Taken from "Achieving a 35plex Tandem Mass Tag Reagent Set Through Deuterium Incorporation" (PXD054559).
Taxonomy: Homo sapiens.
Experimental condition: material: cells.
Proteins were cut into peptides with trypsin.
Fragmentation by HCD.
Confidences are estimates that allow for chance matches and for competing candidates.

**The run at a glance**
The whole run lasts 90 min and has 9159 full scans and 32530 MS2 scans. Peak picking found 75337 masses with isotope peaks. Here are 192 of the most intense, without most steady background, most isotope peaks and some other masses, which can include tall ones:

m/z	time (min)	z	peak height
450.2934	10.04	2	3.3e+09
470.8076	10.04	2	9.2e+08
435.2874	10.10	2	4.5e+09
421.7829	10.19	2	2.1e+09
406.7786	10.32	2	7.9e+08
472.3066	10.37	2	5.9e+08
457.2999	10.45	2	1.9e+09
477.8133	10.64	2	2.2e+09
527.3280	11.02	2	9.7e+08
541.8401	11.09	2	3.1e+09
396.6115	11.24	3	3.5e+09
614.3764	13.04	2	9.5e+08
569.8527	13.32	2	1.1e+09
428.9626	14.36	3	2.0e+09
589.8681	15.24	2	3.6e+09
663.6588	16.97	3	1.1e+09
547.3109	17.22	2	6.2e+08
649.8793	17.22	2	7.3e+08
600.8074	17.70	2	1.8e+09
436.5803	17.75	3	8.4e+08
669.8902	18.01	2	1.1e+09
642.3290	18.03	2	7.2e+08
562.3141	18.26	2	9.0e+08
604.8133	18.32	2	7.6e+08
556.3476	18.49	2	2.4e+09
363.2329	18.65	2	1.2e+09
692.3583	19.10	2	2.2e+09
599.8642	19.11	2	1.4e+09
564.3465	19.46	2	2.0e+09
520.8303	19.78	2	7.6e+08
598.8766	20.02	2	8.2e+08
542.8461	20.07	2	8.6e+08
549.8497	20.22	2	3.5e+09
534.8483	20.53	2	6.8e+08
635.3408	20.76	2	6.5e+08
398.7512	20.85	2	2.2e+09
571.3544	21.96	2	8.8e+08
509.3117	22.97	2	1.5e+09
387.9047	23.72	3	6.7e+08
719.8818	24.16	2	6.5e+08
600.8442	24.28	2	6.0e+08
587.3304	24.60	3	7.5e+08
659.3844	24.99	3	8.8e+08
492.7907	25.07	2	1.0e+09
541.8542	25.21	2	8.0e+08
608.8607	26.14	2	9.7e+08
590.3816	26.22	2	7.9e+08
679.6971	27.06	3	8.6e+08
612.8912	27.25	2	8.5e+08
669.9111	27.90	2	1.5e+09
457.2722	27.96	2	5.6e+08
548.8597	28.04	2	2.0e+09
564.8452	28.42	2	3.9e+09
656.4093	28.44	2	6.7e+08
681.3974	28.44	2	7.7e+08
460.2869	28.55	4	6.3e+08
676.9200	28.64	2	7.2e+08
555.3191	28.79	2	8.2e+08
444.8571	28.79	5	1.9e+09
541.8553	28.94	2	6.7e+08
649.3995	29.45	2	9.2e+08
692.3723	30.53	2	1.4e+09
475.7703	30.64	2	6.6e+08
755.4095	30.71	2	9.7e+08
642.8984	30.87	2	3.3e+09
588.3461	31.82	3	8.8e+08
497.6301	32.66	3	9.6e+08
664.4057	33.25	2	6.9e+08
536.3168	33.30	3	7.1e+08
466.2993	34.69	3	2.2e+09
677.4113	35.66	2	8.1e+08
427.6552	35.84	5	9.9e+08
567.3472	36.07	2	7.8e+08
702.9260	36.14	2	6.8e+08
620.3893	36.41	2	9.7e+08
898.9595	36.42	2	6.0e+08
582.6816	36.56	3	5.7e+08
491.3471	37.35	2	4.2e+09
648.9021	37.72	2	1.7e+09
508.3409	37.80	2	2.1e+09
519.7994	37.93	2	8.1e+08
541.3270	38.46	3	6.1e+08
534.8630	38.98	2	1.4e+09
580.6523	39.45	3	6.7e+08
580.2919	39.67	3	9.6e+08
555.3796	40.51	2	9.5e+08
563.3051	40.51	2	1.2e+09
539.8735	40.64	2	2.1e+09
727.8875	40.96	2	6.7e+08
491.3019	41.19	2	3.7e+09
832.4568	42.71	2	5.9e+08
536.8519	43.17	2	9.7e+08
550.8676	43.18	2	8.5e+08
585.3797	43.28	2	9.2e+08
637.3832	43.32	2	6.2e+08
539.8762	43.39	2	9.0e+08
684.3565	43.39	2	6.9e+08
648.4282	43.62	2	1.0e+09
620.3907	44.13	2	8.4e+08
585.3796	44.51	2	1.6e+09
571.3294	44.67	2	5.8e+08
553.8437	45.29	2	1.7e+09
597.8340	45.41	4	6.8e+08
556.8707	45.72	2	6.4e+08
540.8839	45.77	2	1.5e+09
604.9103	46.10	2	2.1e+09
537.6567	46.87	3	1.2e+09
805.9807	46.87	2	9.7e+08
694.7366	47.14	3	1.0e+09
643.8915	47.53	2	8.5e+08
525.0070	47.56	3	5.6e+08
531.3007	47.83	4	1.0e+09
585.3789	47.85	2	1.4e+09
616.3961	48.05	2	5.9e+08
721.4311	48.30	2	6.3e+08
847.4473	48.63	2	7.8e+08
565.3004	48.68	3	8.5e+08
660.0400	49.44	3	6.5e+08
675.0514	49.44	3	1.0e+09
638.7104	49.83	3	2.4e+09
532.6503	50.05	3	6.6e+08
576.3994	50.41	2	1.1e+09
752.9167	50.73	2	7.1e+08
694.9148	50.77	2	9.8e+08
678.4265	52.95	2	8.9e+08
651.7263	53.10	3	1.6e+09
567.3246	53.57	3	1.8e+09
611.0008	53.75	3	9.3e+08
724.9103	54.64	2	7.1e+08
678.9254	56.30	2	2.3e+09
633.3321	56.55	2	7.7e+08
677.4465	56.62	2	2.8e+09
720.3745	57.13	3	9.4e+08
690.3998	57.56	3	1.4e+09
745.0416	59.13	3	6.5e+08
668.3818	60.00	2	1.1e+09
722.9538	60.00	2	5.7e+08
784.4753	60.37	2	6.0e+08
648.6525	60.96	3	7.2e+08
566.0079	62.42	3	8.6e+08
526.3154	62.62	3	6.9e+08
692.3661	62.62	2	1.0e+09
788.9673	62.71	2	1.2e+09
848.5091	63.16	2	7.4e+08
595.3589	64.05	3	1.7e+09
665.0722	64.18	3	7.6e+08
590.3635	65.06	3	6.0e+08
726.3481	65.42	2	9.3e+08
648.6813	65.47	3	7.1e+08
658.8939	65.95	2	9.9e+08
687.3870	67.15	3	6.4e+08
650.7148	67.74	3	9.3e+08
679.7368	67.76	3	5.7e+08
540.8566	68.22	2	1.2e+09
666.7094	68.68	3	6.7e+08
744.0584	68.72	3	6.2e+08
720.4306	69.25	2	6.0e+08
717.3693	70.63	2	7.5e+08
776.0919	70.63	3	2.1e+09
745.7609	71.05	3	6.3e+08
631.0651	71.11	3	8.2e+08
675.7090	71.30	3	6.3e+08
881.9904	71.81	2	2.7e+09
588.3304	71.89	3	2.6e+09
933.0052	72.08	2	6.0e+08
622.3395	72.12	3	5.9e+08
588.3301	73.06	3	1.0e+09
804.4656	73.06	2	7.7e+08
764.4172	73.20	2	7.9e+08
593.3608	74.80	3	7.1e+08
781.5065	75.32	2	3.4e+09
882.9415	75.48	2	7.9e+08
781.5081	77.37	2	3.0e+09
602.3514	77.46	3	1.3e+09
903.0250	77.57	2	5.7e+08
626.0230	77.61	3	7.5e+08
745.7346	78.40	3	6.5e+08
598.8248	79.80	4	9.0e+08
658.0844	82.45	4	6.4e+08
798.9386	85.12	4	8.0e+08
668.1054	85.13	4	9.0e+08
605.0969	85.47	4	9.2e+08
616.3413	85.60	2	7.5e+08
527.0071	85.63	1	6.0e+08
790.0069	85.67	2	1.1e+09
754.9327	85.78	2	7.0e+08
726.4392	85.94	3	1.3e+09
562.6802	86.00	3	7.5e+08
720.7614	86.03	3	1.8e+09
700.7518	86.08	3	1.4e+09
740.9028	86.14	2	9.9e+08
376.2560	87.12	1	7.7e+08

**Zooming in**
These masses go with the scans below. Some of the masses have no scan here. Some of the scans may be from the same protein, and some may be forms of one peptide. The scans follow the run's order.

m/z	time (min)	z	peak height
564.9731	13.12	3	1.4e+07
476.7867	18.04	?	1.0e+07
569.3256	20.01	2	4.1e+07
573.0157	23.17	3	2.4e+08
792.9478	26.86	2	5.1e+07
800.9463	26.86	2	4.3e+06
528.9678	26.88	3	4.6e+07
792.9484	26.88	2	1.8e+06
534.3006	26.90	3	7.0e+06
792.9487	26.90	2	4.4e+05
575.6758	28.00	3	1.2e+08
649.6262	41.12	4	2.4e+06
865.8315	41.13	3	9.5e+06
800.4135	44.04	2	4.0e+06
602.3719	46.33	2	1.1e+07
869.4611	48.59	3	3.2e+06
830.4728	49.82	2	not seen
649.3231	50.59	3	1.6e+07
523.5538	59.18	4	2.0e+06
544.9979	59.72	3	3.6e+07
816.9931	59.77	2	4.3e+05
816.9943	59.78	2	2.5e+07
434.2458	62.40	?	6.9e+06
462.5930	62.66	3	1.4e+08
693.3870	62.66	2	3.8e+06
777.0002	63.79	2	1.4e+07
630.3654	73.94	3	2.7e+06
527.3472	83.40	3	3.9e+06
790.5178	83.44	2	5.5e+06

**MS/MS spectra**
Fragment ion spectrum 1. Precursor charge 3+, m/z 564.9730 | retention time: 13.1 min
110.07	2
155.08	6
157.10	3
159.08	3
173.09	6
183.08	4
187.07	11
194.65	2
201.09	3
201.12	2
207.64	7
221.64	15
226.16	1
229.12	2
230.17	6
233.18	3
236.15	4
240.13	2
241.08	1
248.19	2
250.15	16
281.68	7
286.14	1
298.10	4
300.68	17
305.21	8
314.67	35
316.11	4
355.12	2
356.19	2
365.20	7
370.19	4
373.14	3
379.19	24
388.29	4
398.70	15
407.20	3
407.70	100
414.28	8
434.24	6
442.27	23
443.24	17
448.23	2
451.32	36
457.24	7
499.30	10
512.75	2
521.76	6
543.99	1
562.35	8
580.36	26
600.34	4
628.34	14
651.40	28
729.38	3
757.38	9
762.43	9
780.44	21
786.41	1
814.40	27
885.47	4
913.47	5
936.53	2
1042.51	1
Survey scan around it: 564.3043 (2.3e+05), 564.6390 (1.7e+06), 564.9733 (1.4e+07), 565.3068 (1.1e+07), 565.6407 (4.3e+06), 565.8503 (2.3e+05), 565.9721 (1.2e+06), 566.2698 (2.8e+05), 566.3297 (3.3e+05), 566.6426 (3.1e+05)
Marked peaks:
m/z 451.32: y1 +K[TMTpro]
m/z 226.16: y1++
m/z 580.36: y2 +E
m/z 651.40: y3 +A
m/z 780.44: y4 +E
m/z 936.53: y6 +GV
m/z 442.27: b1 +[TMTpro]-H
m/z 221.64: b1++
m/z 499.30: b2 +G
m/z 250.15: b2++
m/z 628.34: b3 +E
m/z 314.67: b3++
m/z 757.38: b4 +E
m/z 379.19: b4++
m/z 814.40: b5 +G
m/z 407.70: b5++
m/z 913.47: b6 +V
m/z 457.24: b6++
m/z 1042.51: b7 +E
m/z 521.76: b7++
m/z 562.35: y2-H2O
m/z 281.68: y2-H2O++
m/z 762.43: y4-H2O
m/z 370.19: b4-H2O++
m/z 398.70: b5-H2O++
m/z 448.23: b6-H2O++
m/z 512.75: b7-H2O++
m/z 414.28: a1
m/z 600.34: a3
m/z 729.38: a4
m/z 786.41: a5
m/z 885.47: a6
m/z 157.10: GV internal
m/z 159.08: GE-CO internal
m/z 173.09: EA-CO internal
m/z 183.08: EA-H2O internal
m/z 187.07: GE internal
m/z 201.09: EA internal
m/z 201.12: VE-CO internal
m/z 229.12: VE internal
m/z 286.14: EGV internal
m/z 298.10: GEE-H2O internal
m/z 316.11: GEE internal
m/z 373.14: GEEG internal
m/z 110.07: immonium H
m/z 305.21: whole tag
Leading candidate: [TMTpro]-HGEEGVEAEK[TMTpro]
Probability: 99%
Source protein: Damage-control phosphatase ARMT1 (ARMT1, Q9H993)

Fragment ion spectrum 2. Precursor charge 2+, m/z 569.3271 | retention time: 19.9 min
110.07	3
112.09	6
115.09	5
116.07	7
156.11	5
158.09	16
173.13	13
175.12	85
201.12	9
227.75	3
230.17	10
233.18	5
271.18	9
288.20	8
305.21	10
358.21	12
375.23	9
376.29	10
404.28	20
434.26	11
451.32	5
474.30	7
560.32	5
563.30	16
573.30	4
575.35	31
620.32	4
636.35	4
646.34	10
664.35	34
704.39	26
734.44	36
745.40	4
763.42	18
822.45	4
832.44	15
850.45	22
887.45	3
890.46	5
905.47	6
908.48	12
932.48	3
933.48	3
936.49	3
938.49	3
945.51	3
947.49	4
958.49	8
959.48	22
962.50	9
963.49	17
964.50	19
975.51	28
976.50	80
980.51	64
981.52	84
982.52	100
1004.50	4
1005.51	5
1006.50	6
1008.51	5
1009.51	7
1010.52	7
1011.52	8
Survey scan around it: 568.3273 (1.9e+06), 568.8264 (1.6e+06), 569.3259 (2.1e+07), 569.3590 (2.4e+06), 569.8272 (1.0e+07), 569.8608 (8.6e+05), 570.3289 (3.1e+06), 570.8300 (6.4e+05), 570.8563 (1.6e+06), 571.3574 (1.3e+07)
Marked peaks:
m/z 175.12: y1 +R
m/z 288.20: y2 +L
m/z 375.23: y3 +S
m/z 474.30: y4 +V
m/z 575.35: y5 +T
m/z 704.39: y6 +E
m/z 434.26: b1 +[TMTpro]-E
m/z 563.30: b2 +E
m/z 664.35: b3 +T
m/z 763.42: b4 +V
m/z 850.45: b5 +S
m/z 158.09: y1-NH3
m/z 271.18: y2-NH3
m/z 358.21: y3-NH3
m/z 646.34: b3-H2O
m/z 745.40: b4-H2O
m/z 832.44: b5-H2O
m/z 945.51: b6-H2O
m/z 636.35: a3
m/z 822.45: a5
m/z 560.32: precursor-H2O++
m/z 112.09: immonium R-NH3
m/z 305.21: whole tag
Leading candidate: [TMTpro]-EETVSLR
Probability: 99%
Source protein: Proteasome subunit beta type-1 (PSMB1, P20618)

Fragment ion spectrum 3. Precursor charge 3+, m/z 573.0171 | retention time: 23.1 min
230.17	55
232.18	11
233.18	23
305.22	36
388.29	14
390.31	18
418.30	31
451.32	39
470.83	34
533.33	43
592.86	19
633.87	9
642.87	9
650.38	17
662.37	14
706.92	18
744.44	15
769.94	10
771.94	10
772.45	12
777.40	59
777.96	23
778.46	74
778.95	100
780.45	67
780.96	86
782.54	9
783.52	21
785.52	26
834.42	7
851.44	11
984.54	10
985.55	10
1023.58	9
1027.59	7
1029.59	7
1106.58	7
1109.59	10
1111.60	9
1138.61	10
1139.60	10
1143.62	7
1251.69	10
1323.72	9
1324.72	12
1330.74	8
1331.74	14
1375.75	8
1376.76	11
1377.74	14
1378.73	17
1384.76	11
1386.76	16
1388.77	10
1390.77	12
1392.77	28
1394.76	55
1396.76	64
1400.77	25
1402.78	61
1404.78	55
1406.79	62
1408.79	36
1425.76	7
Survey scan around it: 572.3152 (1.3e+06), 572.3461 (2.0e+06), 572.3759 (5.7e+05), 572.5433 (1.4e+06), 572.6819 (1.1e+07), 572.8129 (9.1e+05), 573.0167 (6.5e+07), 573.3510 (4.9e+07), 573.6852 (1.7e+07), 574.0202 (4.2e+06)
Marked peaks:
m/z 451.32: y1 +K[TMTpro]
m/z 470.83: y3++ +GK[TMTpro]
m/z 592.86: y5++ +ED
m/z 650.38: y6++ +D
m/z 418.30: b1 +[TMTpro]-I
m/z 533.33: b2 +D
m/z 662.37: b3 +E
m/z 777.40: b4 +D
m/z 834.42: b5 +G
m/z 633.87: b6++ +K[TMTpro]
m/z 390.31: a1
m/z 305.22: whole tag
Leading candidate: [TMTpro]-IDEDGK[TMTpro]K[TMTpro]
Probability: 60%
Could also be: [TMTpro]-LDEDGK[TMTpro]K[TMTpro], probability 40%
I/L variants: identical fragment masses.
Source protein: Eukaryotic translation initiation factor 3 subunit G (EIF3G, O75821) (or a close relative)

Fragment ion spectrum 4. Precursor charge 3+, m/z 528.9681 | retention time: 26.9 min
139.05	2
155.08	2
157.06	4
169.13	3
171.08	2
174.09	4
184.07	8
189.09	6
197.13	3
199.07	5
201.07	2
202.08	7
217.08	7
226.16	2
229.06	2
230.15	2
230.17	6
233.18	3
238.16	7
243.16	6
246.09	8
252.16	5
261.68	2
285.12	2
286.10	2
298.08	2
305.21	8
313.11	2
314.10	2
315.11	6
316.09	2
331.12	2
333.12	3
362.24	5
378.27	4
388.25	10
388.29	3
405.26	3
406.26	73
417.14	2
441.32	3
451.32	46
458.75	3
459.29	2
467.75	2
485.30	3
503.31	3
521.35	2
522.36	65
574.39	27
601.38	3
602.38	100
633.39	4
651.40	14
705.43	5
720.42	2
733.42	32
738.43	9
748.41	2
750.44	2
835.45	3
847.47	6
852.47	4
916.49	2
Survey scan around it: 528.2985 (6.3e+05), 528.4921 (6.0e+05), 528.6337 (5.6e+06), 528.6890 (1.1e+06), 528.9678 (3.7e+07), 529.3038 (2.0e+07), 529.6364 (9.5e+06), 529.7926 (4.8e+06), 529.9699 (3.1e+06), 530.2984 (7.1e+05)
Marked peaks:
m/z 451.32: y1 +K[TMTpro]
m/z 226.16: y1++
m/z 522.36: y2 +A
m/z 261.68: y2++
m/z 651.40: y3 +E
m/z 738.43: y4 +S
m/z 852.47: y5 +N
m/z 406.26: b1 +[TMTpro]-T
m/z 503.31: b2 +P
m/z 602.38: b3 +V
m/z 733.42: b4 +M
m/z 847.47: b5 +N
m/z 633.39: y3-H2O
m/z 720.42: y4-H2O
m/z 835.45: y5-NH3
m/z 485.30: b2-H2O
m/z 916.49: b6-H2O
m/z 378.27: a1
m/z 574.39: a3
m/z 705.43: a4
m/z 169.13: PV-CO internal
m/z 174.09: NS-CO internal
m/z 184.07: NS-H2O internal
m/z 189.09: SE-CO internal
m/z 197.13: PV internal
m/z 199.07: SE-H2O internal
m/z 202.08: NS internal
m/z 217.08: SE internal
m/z 246.09: MN internal
m/z 313.11: NSE-H2O internal
m/z 315.11: MNS-H2O internal
m/z 331.12: NSE internal
m/z 333.12: MNS internal
m/z 305.21: whole tag
Leading candidate: [TMTpro]-TPVMNSEAK[TMTpro]
Probability: 99%
Source protein: WD repeat-containing protein 43 (WDR43, Q15061)

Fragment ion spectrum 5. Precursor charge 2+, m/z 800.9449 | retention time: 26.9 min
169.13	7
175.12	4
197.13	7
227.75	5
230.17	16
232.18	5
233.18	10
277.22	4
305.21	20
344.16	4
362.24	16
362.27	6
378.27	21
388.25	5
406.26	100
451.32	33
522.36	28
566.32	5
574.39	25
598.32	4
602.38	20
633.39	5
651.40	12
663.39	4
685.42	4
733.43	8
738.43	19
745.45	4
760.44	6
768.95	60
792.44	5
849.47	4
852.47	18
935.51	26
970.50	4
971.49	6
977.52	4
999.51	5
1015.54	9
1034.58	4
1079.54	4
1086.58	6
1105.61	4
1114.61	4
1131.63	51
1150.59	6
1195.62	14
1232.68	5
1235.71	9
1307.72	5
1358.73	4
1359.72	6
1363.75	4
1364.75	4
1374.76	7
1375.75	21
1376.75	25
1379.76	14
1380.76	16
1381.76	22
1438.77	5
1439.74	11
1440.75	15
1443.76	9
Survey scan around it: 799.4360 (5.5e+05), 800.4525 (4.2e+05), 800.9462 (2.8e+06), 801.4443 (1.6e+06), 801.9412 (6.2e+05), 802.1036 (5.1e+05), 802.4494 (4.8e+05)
Relative to scan 4, the neutral mass is about 15.99 Da heavier. The peaks in common include scan 4's b1, b3, y1, y2, y3, y4 and y5.
Marked peaks:
m/z 451.32: y1 +K[TMTpro]
m/z 522.36: y2 +A
m/z 651.40: y3 +E
m/z 738.43: y4 +S
m/z 852.47: y5 +N
m/z 999.51: y6 +M[Oxidation]
m/z 1195.62: y8 +PV
m/z 598.32: y8++
m/z 406.26: b1 +[TMTpro]-T
m/z 602.38: b3 +PV
m/z 1079.54: b7
m/z 633.39: y3-H2O
m/z 935.51: y6-CH4SO
m/z 1034.58: y7-CH4SO
m/z 1131.63: y8-CH4SO
m/z 566.32: y8-CH4SO++
m/z 685.42: b4-CH4SO
m/z 1015.54: b7-CH4SO
m/z 1086.58: b8-CH4SO
m/z 378.27: a1
m/z 574.39: a3
m/z 768.95: precursor-CH4SO++
m/z 792.44: precursor-NH3++
m/z 344.16: PVM[Oxidation] internal
m/z 305.21: whole tag
Leading candidate: [TMTpro]-TPVM[Oxidation]NSEAK[TMTpro]
Probability: 99%
Source protein: WD repeat-containing protein 43 (WDR43, Q15061)

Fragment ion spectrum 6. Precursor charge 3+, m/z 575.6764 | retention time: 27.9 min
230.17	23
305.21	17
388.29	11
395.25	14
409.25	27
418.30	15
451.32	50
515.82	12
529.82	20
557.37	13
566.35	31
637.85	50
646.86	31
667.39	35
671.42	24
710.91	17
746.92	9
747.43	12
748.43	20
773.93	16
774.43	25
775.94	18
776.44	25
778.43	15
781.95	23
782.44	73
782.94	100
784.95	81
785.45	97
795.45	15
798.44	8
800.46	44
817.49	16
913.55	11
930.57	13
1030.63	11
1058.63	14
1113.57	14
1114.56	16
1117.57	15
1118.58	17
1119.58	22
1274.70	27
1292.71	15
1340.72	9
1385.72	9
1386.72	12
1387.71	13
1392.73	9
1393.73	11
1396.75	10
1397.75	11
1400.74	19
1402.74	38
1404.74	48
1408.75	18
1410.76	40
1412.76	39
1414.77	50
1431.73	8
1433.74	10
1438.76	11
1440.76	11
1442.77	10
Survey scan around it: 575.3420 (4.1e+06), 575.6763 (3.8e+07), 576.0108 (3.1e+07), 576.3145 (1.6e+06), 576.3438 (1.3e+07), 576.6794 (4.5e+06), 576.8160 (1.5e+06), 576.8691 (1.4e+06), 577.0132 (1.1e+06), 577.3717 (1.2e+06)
Marked peaks:
m/z 451.32: y1 +K[TMTpro]
m/z 566.35: y2 +D
m/z 667.39: y3 +T
m/z 795.45: y4 +Q
m/z 418.30: b1 +[TMTpro]-L
m/z 817.49: b4 +RNE
m/z 409.25: b4++
m/z 930.57: b5 +L
m/z 1058.63: b6 +Q
m/z 529.82: b6++
m/z 1274.70: b8 +TD
m/z 637.85: b8++
m/z 778.43: y4-NH3
m/z 557.37: b2-NH3
m/z 671.42: b3-NH3
m/z 800.46: b4-NH3
m/z 913.55: b5-NH3
m/z 1030.63: a6
m/z 305.21: whole tag
Leading candidate: [TMTpro]-LRNELQTDK[TMTpro]
Probability: 99%
Source protein: Damage-control phosphatase ARMT1 (ARMT1, Q9H993)

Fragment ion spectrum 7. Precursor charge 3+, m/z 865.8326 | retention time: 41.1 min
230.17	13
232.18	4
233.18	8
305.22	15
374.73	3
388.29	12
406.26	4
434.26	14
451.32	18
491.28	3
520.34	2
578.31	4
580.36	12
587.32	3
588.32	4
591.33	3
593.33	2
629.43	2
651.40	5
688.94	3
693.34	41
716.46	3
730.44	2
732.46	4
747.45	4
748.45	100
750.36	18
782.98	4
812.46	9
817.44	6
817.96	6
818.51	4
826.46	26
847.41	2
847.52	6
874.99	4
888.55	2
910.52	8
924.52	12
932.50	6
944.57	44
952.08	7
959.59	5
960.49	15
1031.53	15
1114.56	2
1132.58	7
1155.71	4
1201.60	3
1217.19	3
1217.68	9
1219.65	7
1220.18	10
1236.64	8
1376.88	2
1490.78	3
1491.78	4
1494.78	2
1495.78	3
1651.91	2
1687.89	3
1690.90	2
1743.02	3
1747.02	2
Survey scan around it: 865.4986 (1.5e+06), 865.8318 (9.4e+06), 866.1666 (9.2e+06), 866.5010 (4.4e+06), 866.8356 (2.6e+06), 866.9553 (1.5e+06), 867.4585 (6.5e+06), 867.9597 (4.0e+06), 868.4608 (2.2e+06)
Marked peaks:
m/z 451.32: y1 +K[TMTpro]
m/z 580.36: y2 +E
m/z 651.40: y3 +A
m/z 748.45: y4 +P
m/z 374.73: y4++
m/z 847.52: y5 +V
m/z 944.57: y6 +P
m/z 1376.88: y7 +K[TMTpro]
m/z 688.94: y7++
m/z 732.46: y8++ +S
m/z 782.98: y9++ +T
m/z 952.08: y13++
m/z 434.26: b1 +[TMTpro]-E
m/z 491.28: b2 +G
m/z 578.31: b3 +S
m/z 693.34: b4 +D
m/z 750.36: b5 +G
m/z 847.41: b6 +P
m/z 960.49: b7 +L
m/z 1031.53: b8 +A
m/z 1132.58: b9 +T
m/z 1651.91: b11 +SK[TMTpro]
m/z 826.46: b11++
m/z 874.99: b12++ +P
m/z 924.52: b13++ +V
m/z 730.44: y4-H2O
m/z 1201.60: b10-H2O
m/z 406.26: a1
m/z 932.50: a7
m/z 520.34: SK[TMTpro] internal
m/z 629.43: K[TMTpro]PV internal
m/z 716.46: SK[TMTpro]PV internal
m/z 305.22: whole tag
Leading candidate: [TMTpro]-EGSDGPLATSK[TMTpro]PVPAEK[TMTpro]
Probability: 99%
Source protein: Signal recognition particle receptor subunit alpha (SRPRA, P08240)

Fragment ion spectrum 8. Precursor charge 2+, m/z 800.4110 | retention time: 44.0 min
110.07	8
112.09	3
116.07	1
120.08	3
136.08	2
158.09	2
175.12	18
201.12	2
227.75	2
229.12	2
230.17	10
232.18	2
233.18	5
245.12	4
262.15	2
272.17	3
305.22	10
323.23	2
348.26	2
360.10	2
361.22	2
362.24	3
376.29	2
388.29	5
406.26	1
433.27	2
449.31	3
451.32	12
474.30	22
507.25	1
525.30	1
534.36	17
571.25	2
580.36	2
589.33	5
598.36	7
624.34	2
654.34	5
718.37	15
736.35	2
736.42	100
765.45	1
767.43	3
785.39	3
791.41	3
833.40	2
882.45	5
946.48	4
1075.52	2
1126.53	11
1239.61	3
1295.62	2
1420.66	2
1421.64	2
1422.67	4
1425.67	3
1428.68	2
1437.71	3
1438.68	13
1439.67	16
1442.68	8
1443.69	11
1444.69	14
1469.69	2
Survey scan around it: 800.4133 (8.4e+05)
Marked peaks:
m/z 175.12: y1 +R
m/z 262.15: y2 +S
m/z 361.22: y3 +V
m/z 474.30: y4 +I
m/z 589.33: y5 +D
m/z 718.37: y6 +E
m/z 833.40: y7 +D
m/z 946.48: y8 +I
m/z 1075.52: y9 +E
m/z 362.24: b1 +[TMTpro]-G
m/z 525.30: b2 +Y
m/z 654.34: b3 +E
m/z 767.43: b4 +I
m/z 882.45: b5 +D
m/z 1126.53: b7 +ED
m/z 1239.61: b8 +I
m/z 158.09: y1-NH3
m/z 245.12: y2-NH3
m/z 791.41: precursor-H2O++
m/z 360.10: DED internal
m/z 112.09: immonium R-NH3
m/z 136.08: immonium Y
m/z 305.22: whole tag
Leading candidate: [TMTpro]-GYEIDEDIVSR
Probability: 99%
Source protein: Torsin-1A (TOR1A, O14656)

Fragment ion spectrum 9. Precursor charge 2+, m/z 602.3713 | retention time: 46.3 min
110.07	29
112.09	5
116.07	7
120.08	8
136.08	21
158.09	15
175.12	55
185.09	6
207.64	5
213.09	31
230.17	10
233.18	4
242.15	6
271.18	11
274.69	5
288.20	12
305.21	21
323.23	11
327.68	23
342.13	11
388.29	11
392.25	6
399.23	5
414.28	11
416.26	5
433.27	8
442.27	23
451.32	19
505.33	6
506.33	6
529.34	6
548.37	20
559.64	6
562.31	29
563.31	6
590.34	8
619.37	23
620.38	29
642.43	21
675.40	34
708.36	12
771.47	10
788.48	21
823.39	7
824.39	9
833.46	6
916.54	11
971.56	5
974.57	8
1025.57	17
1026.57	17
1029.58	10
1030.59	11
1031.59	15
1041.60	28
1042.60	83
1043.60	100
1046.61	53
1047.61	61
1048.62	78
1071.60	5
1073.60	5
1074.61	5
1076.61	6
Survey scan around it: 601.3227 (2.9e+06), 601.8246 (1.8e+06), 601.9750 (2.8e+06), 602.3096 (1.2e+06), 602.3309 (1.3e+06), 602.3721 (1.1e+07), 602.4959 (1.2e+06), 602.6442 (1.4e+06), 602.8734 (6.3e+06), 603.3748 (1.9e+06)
Marked peaks:
m/z 175.12: y1 +R
m/z 288.20: y2 +L
m/z 416.26: y3 +Q
m/z 529.34: y4 +L
m/z 642.43: y5 +L
m/z 771.47: y6 +E
m/z 433.27: b1 +[TMTpro]-Q
m/z 562.31: b2 +E
m/z 675.40: b3 +L
m/z 788.48: b4 +L
m/z 916.54: b5 +Q
m/z 158.09: y1-NH3
m/z 271.18: y2-NH3
m/z 399.23: y3-NH3
m/z 112.09: immonium R-NH3
m/z 305.21: whole tag
Leading candidate: [TMTpro]-QELLQLR
Probability: 99%
Source protein: Cingulin (CGN, Q9P2M7) (or a close relative)

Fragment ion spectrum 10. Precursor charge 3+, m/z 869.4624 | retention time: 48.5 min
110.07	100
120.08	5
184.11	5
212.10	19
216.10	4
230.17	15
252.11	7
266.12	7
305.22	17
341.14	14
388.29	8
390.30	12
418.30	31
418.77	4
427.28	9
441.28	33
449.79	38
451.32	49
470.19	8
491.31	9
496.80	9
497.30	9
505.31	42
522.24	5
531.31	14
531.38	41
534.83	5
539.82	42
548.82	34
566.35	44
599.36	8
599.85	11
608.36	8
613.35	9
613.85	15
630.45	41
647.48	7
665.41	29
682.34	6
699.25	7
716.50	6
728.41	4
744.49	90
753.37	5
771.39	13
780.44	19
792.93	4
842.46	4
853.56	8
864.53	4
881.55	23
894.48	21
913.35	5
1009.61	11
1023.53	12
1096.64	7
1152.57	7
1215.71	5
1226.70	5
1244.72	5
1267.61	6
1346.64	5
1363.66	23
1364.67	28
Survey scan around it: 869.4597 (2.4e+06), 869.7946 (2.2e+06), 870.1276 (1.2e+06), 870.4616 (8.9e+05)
Marked peaks:
m/z 451.32: y1 +K[TMTpro]
m/z 566.35: y2 +D
m/z 665.41: y3 +V
m/z 780.44: y4 +D
m/z 894.48: y5 +N
m/z 1023.53: y6 +E
m/z 1152.57: y7 +E
m/z 1363.66: y9 +PN
m/z 682.34: y9++
m/z 418.30: b1 +[TMTpro]-I
m/z 531.38: b2 +L
m/z 630.45: b3 +V
m/z 744.49: b4 +N
m/z 881.55: b5 +H
m/z 441.28: b5++
m/z 1009.61: b6 +Q
m/z 505.31: b6++
m/z 1096.64: b7 +S
m/z 548.82: b7++
m/z 1346.64: y9-NH3
m/z 864.53: b5-NH3
m/z 496.80: b6-NH3++
m/z 539.82: b7-H2O++
m/z 613.35: b8-H2O++
m/z 390.30: a1
m/z 716.50: a4
m/z 853.56: a5
m/z 184.11: PN-CO internal
m/z 212.10: PN internal
m/z 216.10: QS internal
m/z 252.11: NH internal
m/z 266.12: HQ internal
m/z 341.14: PNE internal
m/z 470.19: PNEE internal
m/z 699.25: PNEEND internal
m/z 110.07: immonium H
m/z 120.08: immonium F
m/z 305.22: whole tag
m/z 497.30: b6-NH3++ 13C
m/z 1364.67: y9 13C
Leading candidate: [TMTpro]-ILVNHQSFPNEENDVDK[TMTpro]
Probability: 99%
Source protein: Ras-related protein Rab-32 (RAB32, Q13637)

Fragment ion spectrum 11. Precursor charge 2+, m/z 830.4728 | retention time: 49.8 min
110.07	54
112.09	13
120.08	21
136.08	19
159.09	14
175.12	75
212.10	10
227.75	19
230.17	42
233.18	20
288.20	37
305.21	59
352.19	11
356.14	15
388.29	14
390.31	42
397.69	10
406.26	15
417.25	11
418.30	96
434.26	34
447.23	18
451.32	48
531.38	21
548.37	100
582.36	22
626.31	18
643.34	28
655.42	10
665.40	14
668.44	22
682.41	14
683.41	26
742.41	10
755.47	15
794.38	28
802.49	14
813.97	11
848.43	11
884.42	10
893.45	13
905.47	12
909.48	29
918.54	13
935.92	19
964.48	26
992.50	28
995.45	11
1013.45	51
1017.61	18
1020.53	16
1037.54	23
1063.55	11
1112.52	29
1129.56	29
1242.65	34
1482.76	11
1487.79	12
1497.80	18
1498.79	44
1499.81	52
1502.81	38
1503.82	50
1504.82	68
Marked peaks:
m/z 175.12: y1 +R
m/z 288.20: y2 +I
m/z 417.25: y3 +E
m/z 643.34: y5 +PE
m/z 742.41: y6 +V
m/z 905.47: y7 +Y
m/z 992.50: y8 +S
m/z 1129.56: y9 +H
m/z 1242.65: y10 +L
m/z 418.30: b1 +[TMTpro]-I
m/z 531.38: b2 +L
m/z 668.44: b3 +H
m/z 755.47: b4 +S
m/z 918.54: b5 +Y
m/z 1017.61: b6 +V
m/z 626.31: y5-NH3
m/z 390.31: a1
m/z 356.14: PEE internal
m/z 110.07: immonium H
m/z 112.09: immonium R-NH3
m/z 136.08: immonium Y
m/z 305.21: whole tag
Leading candidate: [TMTpro]-ILHSYVPEEIR
Probability: 99%
Source protein: 5-cytosine rRNA methyltransferase NSUN4 (NSUN4, Q96CB9)

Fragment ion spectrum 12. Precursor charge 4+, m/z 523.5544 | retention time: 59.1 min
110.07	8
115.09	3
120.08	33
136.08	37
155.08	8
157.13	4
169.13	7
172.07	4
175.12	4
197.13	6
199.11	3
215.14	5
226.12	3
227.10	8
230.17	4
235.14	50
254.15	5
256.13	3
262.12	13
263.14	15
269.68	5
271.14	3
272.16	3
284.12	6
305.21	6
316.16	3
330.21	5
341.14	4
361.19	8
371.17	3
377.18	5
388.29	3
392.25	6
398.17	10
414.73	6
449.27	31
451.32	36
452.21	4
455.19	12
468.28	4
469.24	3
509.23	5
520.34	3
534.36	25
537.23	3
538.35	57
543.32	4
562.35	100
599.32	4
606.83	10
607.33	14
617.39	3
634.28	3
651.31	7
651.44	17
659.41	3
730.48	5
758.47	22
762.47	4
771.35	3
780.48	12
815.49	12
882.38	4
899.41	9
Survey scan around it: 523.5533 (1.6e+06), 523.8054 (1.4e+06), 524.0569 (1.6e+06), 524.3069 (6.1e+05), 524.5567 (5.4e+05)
Marked peaks:
m/z 451.32: y1 +K[TMTpro]
m/z 538.35: y2 +S
m/z 269.68: y2++
m/z 651.44: y3 +L
m/z 780.48: y4 +E
m/z 392.25: b1 +[TMTpro]-S
m/z 449.27: b2 +G
m/z 562.35: b3 +L
m/z 659.41: b4 +P
m/z 758.47: b5 +V
m/z 815.49: b6 +G
m/z 520.34: y2-H2O
m/z 762.47: y4-H2O
m/z 534.36: a3
m/z 730.48: a5
m/z 155.08: GP internal
m/z 169.13: PV-CO internal
m/z 172.07: NG internal
m/z 197.13: PV internal
m/z 199.11: PE-CO internal
m/z 227.10: PE internal
m/z 254.15: PVG internal
m/z 271.14: NGV internal
m/z 284.12: GPE internal
m/z 341.14: PEN internal
m/z 398.17: GPEN internal
m/z 305.21: whole tag
Leading candidate: [TMTpro]-SGLPVGPENGVELSK[TMTpro]
Probability: 99%
Source protein: Signal recognition particle receptor subunit alpha (SRPRA, P08240)

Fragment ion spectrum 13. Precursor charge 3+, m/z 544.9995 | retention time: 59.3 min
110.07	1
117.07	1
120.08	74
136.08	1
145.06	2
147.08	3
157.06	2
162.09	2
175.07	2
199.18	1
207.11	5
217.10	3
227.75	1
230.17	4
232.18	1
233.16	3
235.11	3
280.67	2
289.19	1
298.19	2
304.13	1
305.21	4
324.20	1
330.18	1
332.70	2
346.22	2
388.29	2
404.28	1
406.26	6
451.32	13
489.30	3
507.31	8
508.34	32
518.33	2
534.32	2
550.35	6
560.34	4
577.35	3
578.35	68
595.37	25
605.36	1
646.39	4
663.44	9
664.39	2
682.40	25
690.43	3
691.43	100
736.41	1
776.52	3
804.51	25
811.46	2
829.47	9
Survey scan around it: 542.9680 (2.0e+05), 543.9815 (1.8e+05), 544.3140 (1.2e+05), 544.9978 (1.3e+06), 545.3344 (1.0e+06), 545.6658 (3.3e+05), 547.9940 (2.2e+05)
Marked peaks:
m/z 451.32: y1 +K[TMTpro]
m/z 508.34: y2 +G
m/z 595.37: y3 +S
m/z 298.19: y3++
m/z 682.40: y4 +S
m/z 829.47: y5 +F
m/z 406.26: b1 +[TMTpro]-T
m/z 507.31: b2 +T
m/z 578.35: b3 +A
m/z 691.43: b4 +L
m/z 804.51: b5 +I
m/z 289.19: y3-H2O++
m/z 664.39: y4-H2O
m/z 332.70: y4-H2O++
m/z 811.46: y5-H2O
m/z 605.36: y9-H2O++
m/z 489.30: b2-H2O
m/z 560.34: b3-H2O
m/z 550.35: a3
m/z 663.44: a4
m/z 776.52: a5
m/z 117.07: SG-CO internal
m/z 145.06: SG internal
m/z 147.08: SS-CO internal
m/z 157.06: SS-H2O internal
m/z 175.07: SS internal
m/z 207.11: FS-CO internal
m/z 217.10: FS-H2O internal
m/z 235.11: FS internal
m/z 120.08: immonium F
m/z 305.21: whole tag
Leading candidate: [TMTpro]-TTALIFSSGK[TMTpro]
Probability: 99%
Source protein: TATA-box-binding protein (TBP, P20226) (or a close relative)

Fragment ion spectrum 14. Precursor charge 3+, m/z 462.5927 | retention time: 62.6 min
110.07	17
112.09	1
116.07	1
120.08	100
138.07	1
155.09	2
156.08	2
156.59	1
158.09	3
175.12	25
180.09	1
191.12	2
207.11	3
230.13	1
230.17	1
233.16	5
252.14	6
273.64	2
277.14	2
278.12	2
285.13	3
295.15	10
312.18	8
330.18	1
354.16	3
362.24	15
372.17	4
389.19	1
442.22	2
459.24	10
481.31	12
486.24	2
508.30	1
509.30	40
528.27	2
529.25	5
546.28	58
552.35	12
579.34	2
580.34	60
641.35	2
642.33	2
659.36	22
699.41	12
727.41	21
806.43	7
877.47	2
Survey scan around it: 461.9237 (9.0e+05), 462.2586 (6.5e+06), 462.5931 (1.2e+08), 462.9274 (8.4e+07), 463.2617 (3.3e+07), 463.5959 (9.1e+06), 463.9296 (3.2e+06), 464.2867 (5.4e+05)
Marked peaks:
m/z 175.12: y1 +R
m/z 312.18: y2 +H
m/z 156.59: y2++
m/z 459.24: y3 +F
m/z 230.13: y3++
m/z 546.28: y4 +S
m/z 273.64: y4++
m/z 659.36: y5 +I
m/z 330.18: y5++
m/z 806.43: y6 +F
m/z 877.47: y7 +A
m/z 362.24: b1 +[TMTpro]-G
m/z 509.30: b2 +F
m/z 580.34: b3 +A
m/z 727.41: b4 +F
m/z 158.09: y1-NH3
m/z 295.15: y2-NH3
m/z 442.22: y3-NH3
m/z 528.27: y4-H2O
m/z 529.25: y4-NH3
m/z 641.35: y5-H2O
m/z 642.33: y5-NH3
m/z 481.31: a2
m/z 552.35: a3
m/z 699.41: a4
m/z 285.13: FH internal
m/z 354.16: SFH-H2O internal
m/z 372.17: SFH internal
m/z 110.07: immonium H
m/z 112.09: immonium R-NH3
m/z 120.08: immonium F
Leading candidate: [TMTpro]-GFAFISFHR
Probability: 99%
Source protein: Eukaryotic translation initiation factor 3 subunit G (EIF3G, O75821)

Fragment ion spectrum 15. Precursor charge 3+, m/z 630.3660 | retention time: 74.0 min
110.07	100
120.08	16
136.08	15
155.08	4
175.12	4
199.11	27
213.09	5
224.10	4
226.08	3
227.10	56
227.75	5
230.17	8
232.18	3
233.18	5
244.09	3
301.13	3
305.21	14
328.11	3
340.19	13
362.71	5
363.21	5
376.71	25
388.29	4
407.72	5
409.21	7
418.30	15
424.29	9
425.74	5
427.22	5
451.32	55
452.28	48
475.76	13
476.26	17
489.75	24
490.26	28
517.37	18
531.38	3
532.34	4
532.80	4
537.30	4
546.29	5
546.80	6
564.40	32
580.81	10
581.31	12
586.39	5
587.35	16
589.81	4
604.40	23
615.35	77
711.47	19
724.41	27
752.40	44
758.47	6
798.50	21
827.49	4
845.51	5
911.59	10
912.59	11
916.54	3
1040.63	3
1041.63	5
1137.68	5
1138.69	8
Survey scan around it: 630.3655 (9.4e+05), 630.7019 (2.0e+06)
Marked peaks:
m/z 451.32: y1 +K[TMTpro]
m/z 564.40: y2 +L
m/z 711.47: y3 +F
m/z 798.50: y4 +S
m/z 911.59: y5 +L
m/z 1040.63: y6 +E
m/z 1137.68: y7 +P
m/z 452.28: b1 +[TMTpro]-F
m/z 615.35: b2 +Y
m/z 752.40: b3 +H
m/z 376.71: b3++
m/z 489.75: b5++ +PE
m/z 546.29: b6++ +L
m/z 589.81: b7++ +S
m/z 580.81: b7-H2O++
m/z 424.29: a1
m/z 587.35: a2
m/z 724.41: a3
m/z 199.11: PE-CO internal
m/z 227.10: PE internal
m/z 301.13: YH internal
m/z 340.19: PEL internal
m/z 427.22: PELS internal
m/z 110.07: immonium H
m/z 120.08: immonium F
m/z 136.08: immonium Y
m/z 305.21: whole tag
m/z 490.26: b5++ 13C
m/z 546.80: b6++ 13C
m/z 581.31: b7-H2O++ 13C
m/z 912.59: y5 13C
Leading candidate: [TMTpro]-FYHPELSFLK[TMTpro]
Probability: 99%
Source protein: Nephrocystin-4 (NPHP4, O75161)

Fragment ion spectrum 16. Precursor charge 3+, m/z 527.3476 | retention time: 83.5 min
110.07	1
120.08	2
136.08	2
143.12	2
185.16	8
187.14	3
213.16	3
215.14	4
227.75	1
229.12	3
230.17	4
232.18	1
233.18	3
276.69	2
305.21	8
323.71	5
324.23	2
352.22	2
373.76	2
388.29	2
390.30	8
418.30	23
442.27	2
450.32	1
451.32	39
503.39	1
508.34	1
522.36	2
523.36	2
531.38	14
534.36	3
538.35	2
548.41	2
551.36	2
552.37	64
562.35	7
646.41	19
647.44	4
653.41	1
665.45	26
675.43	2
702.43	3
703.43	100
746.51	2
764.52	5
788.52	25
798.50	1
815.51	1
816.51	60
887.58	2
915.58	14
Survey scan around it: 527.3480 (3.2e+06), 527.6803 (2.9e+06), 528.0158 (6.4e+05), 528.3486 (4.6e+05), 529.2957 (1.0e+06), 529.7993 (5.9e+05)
Marked peaks:
m/z 451.32: y1 +K[TMTpro]
m/z 552.37: y2 +T
m/z 276.69: y2++
m/z 665.45: y3 +L
m/z 764.52: y4 +V
m/z 418.30: b1 +[TMTpro]-L
m/z 531.38: b2 +I
m/z 646.41: b3 +D
m/z 703.43: b4 +G
m/z 816.51: b5 +I
m/z 915.58: b6 +V
m/z 534.36: y2-H2O
m/z 647.44: y3-H2O
m/z 324.23: y3-H2O++
m/z 746.51: y4-H2O
m/z 373.76: y4-H2O++
m/z 798.50: b5-H2O
m/z 390.30: a1
m/z 503.39: a2
m/z 675.43: a4
m/z 788.52: a5
m/z 887.58: a6
m/z 185.16: IV-CO internal
m/z 187.14: LT-CO internal
m/z 213.16: IV internal
m/z 215.14: LT internal
m/z 229.12: ID internal
m/z 305.21: whole tag
Leading candidate: [TMTpro]-LIDGIVLTK[TMTpro]
Probability: 99%
Source protein: Signal recognition particle receptor subunit alpha (SRPRA, P08240)

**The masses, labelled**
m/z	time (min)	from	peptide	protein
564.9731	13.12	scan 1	[TMTpro]-HGEEGVEAEK[TMTpro]	ARMT1
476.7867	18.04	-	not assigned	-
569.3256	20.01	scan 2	[TMTpro]-EETVSLR	PSMB1
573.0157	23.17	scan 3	[TMTpro]-IDEDGK[TMTpro]K[TMTpro] (I or L uncertain)	EIF3G (or a close relative)
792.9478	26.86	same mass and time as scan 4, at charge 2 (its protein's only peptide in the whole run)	[TMTpro]-TPVMNSEAK[TMTpro]	WDR43 (rests on one peptide)
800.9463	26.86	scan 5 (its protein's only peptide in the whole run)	[TMTpro]-TPVM[Oxidation]NSEAK[TMTpro]	WDR43 (rests on one peptide)
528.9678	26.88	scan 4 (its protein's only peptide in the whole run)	[TMTpro]-TPVMNSEAK[TMTpro]	WDR43 (rests on one peptide)
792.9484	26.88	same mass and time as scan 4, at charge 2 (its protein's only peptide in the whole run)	[TMTpro]-TPVMNSEAK[TMTpro]	WDR43 (rests on one peptide)
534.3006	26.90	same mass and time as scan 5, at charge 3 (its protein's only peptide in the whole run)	[TMTpro]-TPVM[Oxidation]NSEAK[TMTpro]	WDR43 (rests on one peptide)
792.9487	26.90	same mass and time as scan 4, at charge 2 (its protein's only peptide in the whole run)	[TMTpro]-TPVMNSEAK[TMTpro]	WDR43 (rests on one peptide)
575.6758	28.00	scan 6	[TMTpro]-LRNELQTDK[TMTpro]	ARMT1
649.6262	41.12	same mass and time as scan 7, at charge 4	[TMTpro]-EGSDGPLATSK[TMTpro]PVPAEK[TMTpro]	SRPRA
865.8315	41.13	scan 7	[TMTpro]-EGSDGPLATSK[TMTpro]PVPAEK[TMTpro]	SRPRA
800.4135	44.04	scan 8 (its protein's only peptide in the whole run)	[TMTpro]-GYEIDEDIVSR	TOR1A (rests on one peptide)
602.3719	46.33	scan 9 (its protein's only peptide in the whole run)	[TMTpro]-QELLQLR	CGN (or a close relative) (rests on one peptide)
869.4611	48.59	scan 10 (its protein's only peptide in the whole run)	[TMTpro]-ILVNHQSFPNEENDVDK[TMTpro]	RAB32 (rests on one peptide)
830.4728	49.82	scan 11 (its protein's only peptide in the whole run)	[TMTpro]-ILHSYVPEEIR	NSUN4 (rests on one peptide)
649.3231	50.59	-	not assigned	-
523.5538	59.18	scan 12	[TMTpro]-SGLPVGPENGVELSK[TMTpro]	SRPRA
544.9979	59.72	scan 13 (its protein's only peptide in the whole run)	[TMTpro]-TTALIFSSGK[TMTpro]	TBP (or a close relative) (rests on one peptide)
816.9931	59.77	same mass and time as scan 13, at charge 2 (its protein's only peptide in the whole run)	[TMTpro]-TTALIFSSGK[TMTpro]	TBP (or a close relative) (rests on one peptide)
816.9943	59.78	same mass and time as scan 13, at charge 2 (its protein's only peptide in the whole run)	[TMTpro]-TTALIFSSGK[TMTpro]	TBP (or a close relative) (rests on one peptide)
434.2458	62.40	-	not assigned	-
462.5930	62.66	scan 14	[TMTpro]-GFAFISFHR	EIF3G
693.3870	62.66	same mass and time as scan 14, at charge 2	[TMTpro]-GFAFISFHR	EIF3G
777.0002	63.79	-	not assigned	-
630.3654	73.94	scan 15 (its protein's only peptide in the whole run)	[TMTpro]-FYHPELSFLK[TMTpro]	NPHP4 (rests on one peptide)
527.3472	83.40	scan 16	[TMTpro]-LIDGIVLTK[TMTpro]	SRPRA
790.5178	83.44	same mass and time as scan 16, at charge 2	[TMTpro]-LIDGIVLTK[TMTpro]	SRPRA

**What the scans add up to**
- Scans 1 and 6: 2 peptides of Damage-control phosphatase ARMT1 (ARMT1, Q9H993). These scans cover residues 47-56 and 65-73 of its 441 residues.
- Scans 3 and 14: 2 peptides of Eukaryotic translation initiation factor 3 subunit G (EIF3G, O75821). These scans cover residues 72-78 and 281-289 of its 320 residues. 1 of the peptides could also come from a close relative.
- Scans 7, 12 and 16: 3 peptides of Signal recognition particle receptor subunit alpha (SRPRA, P08240). These scans cover residues 175-206 and 581-589 of its 638 residues.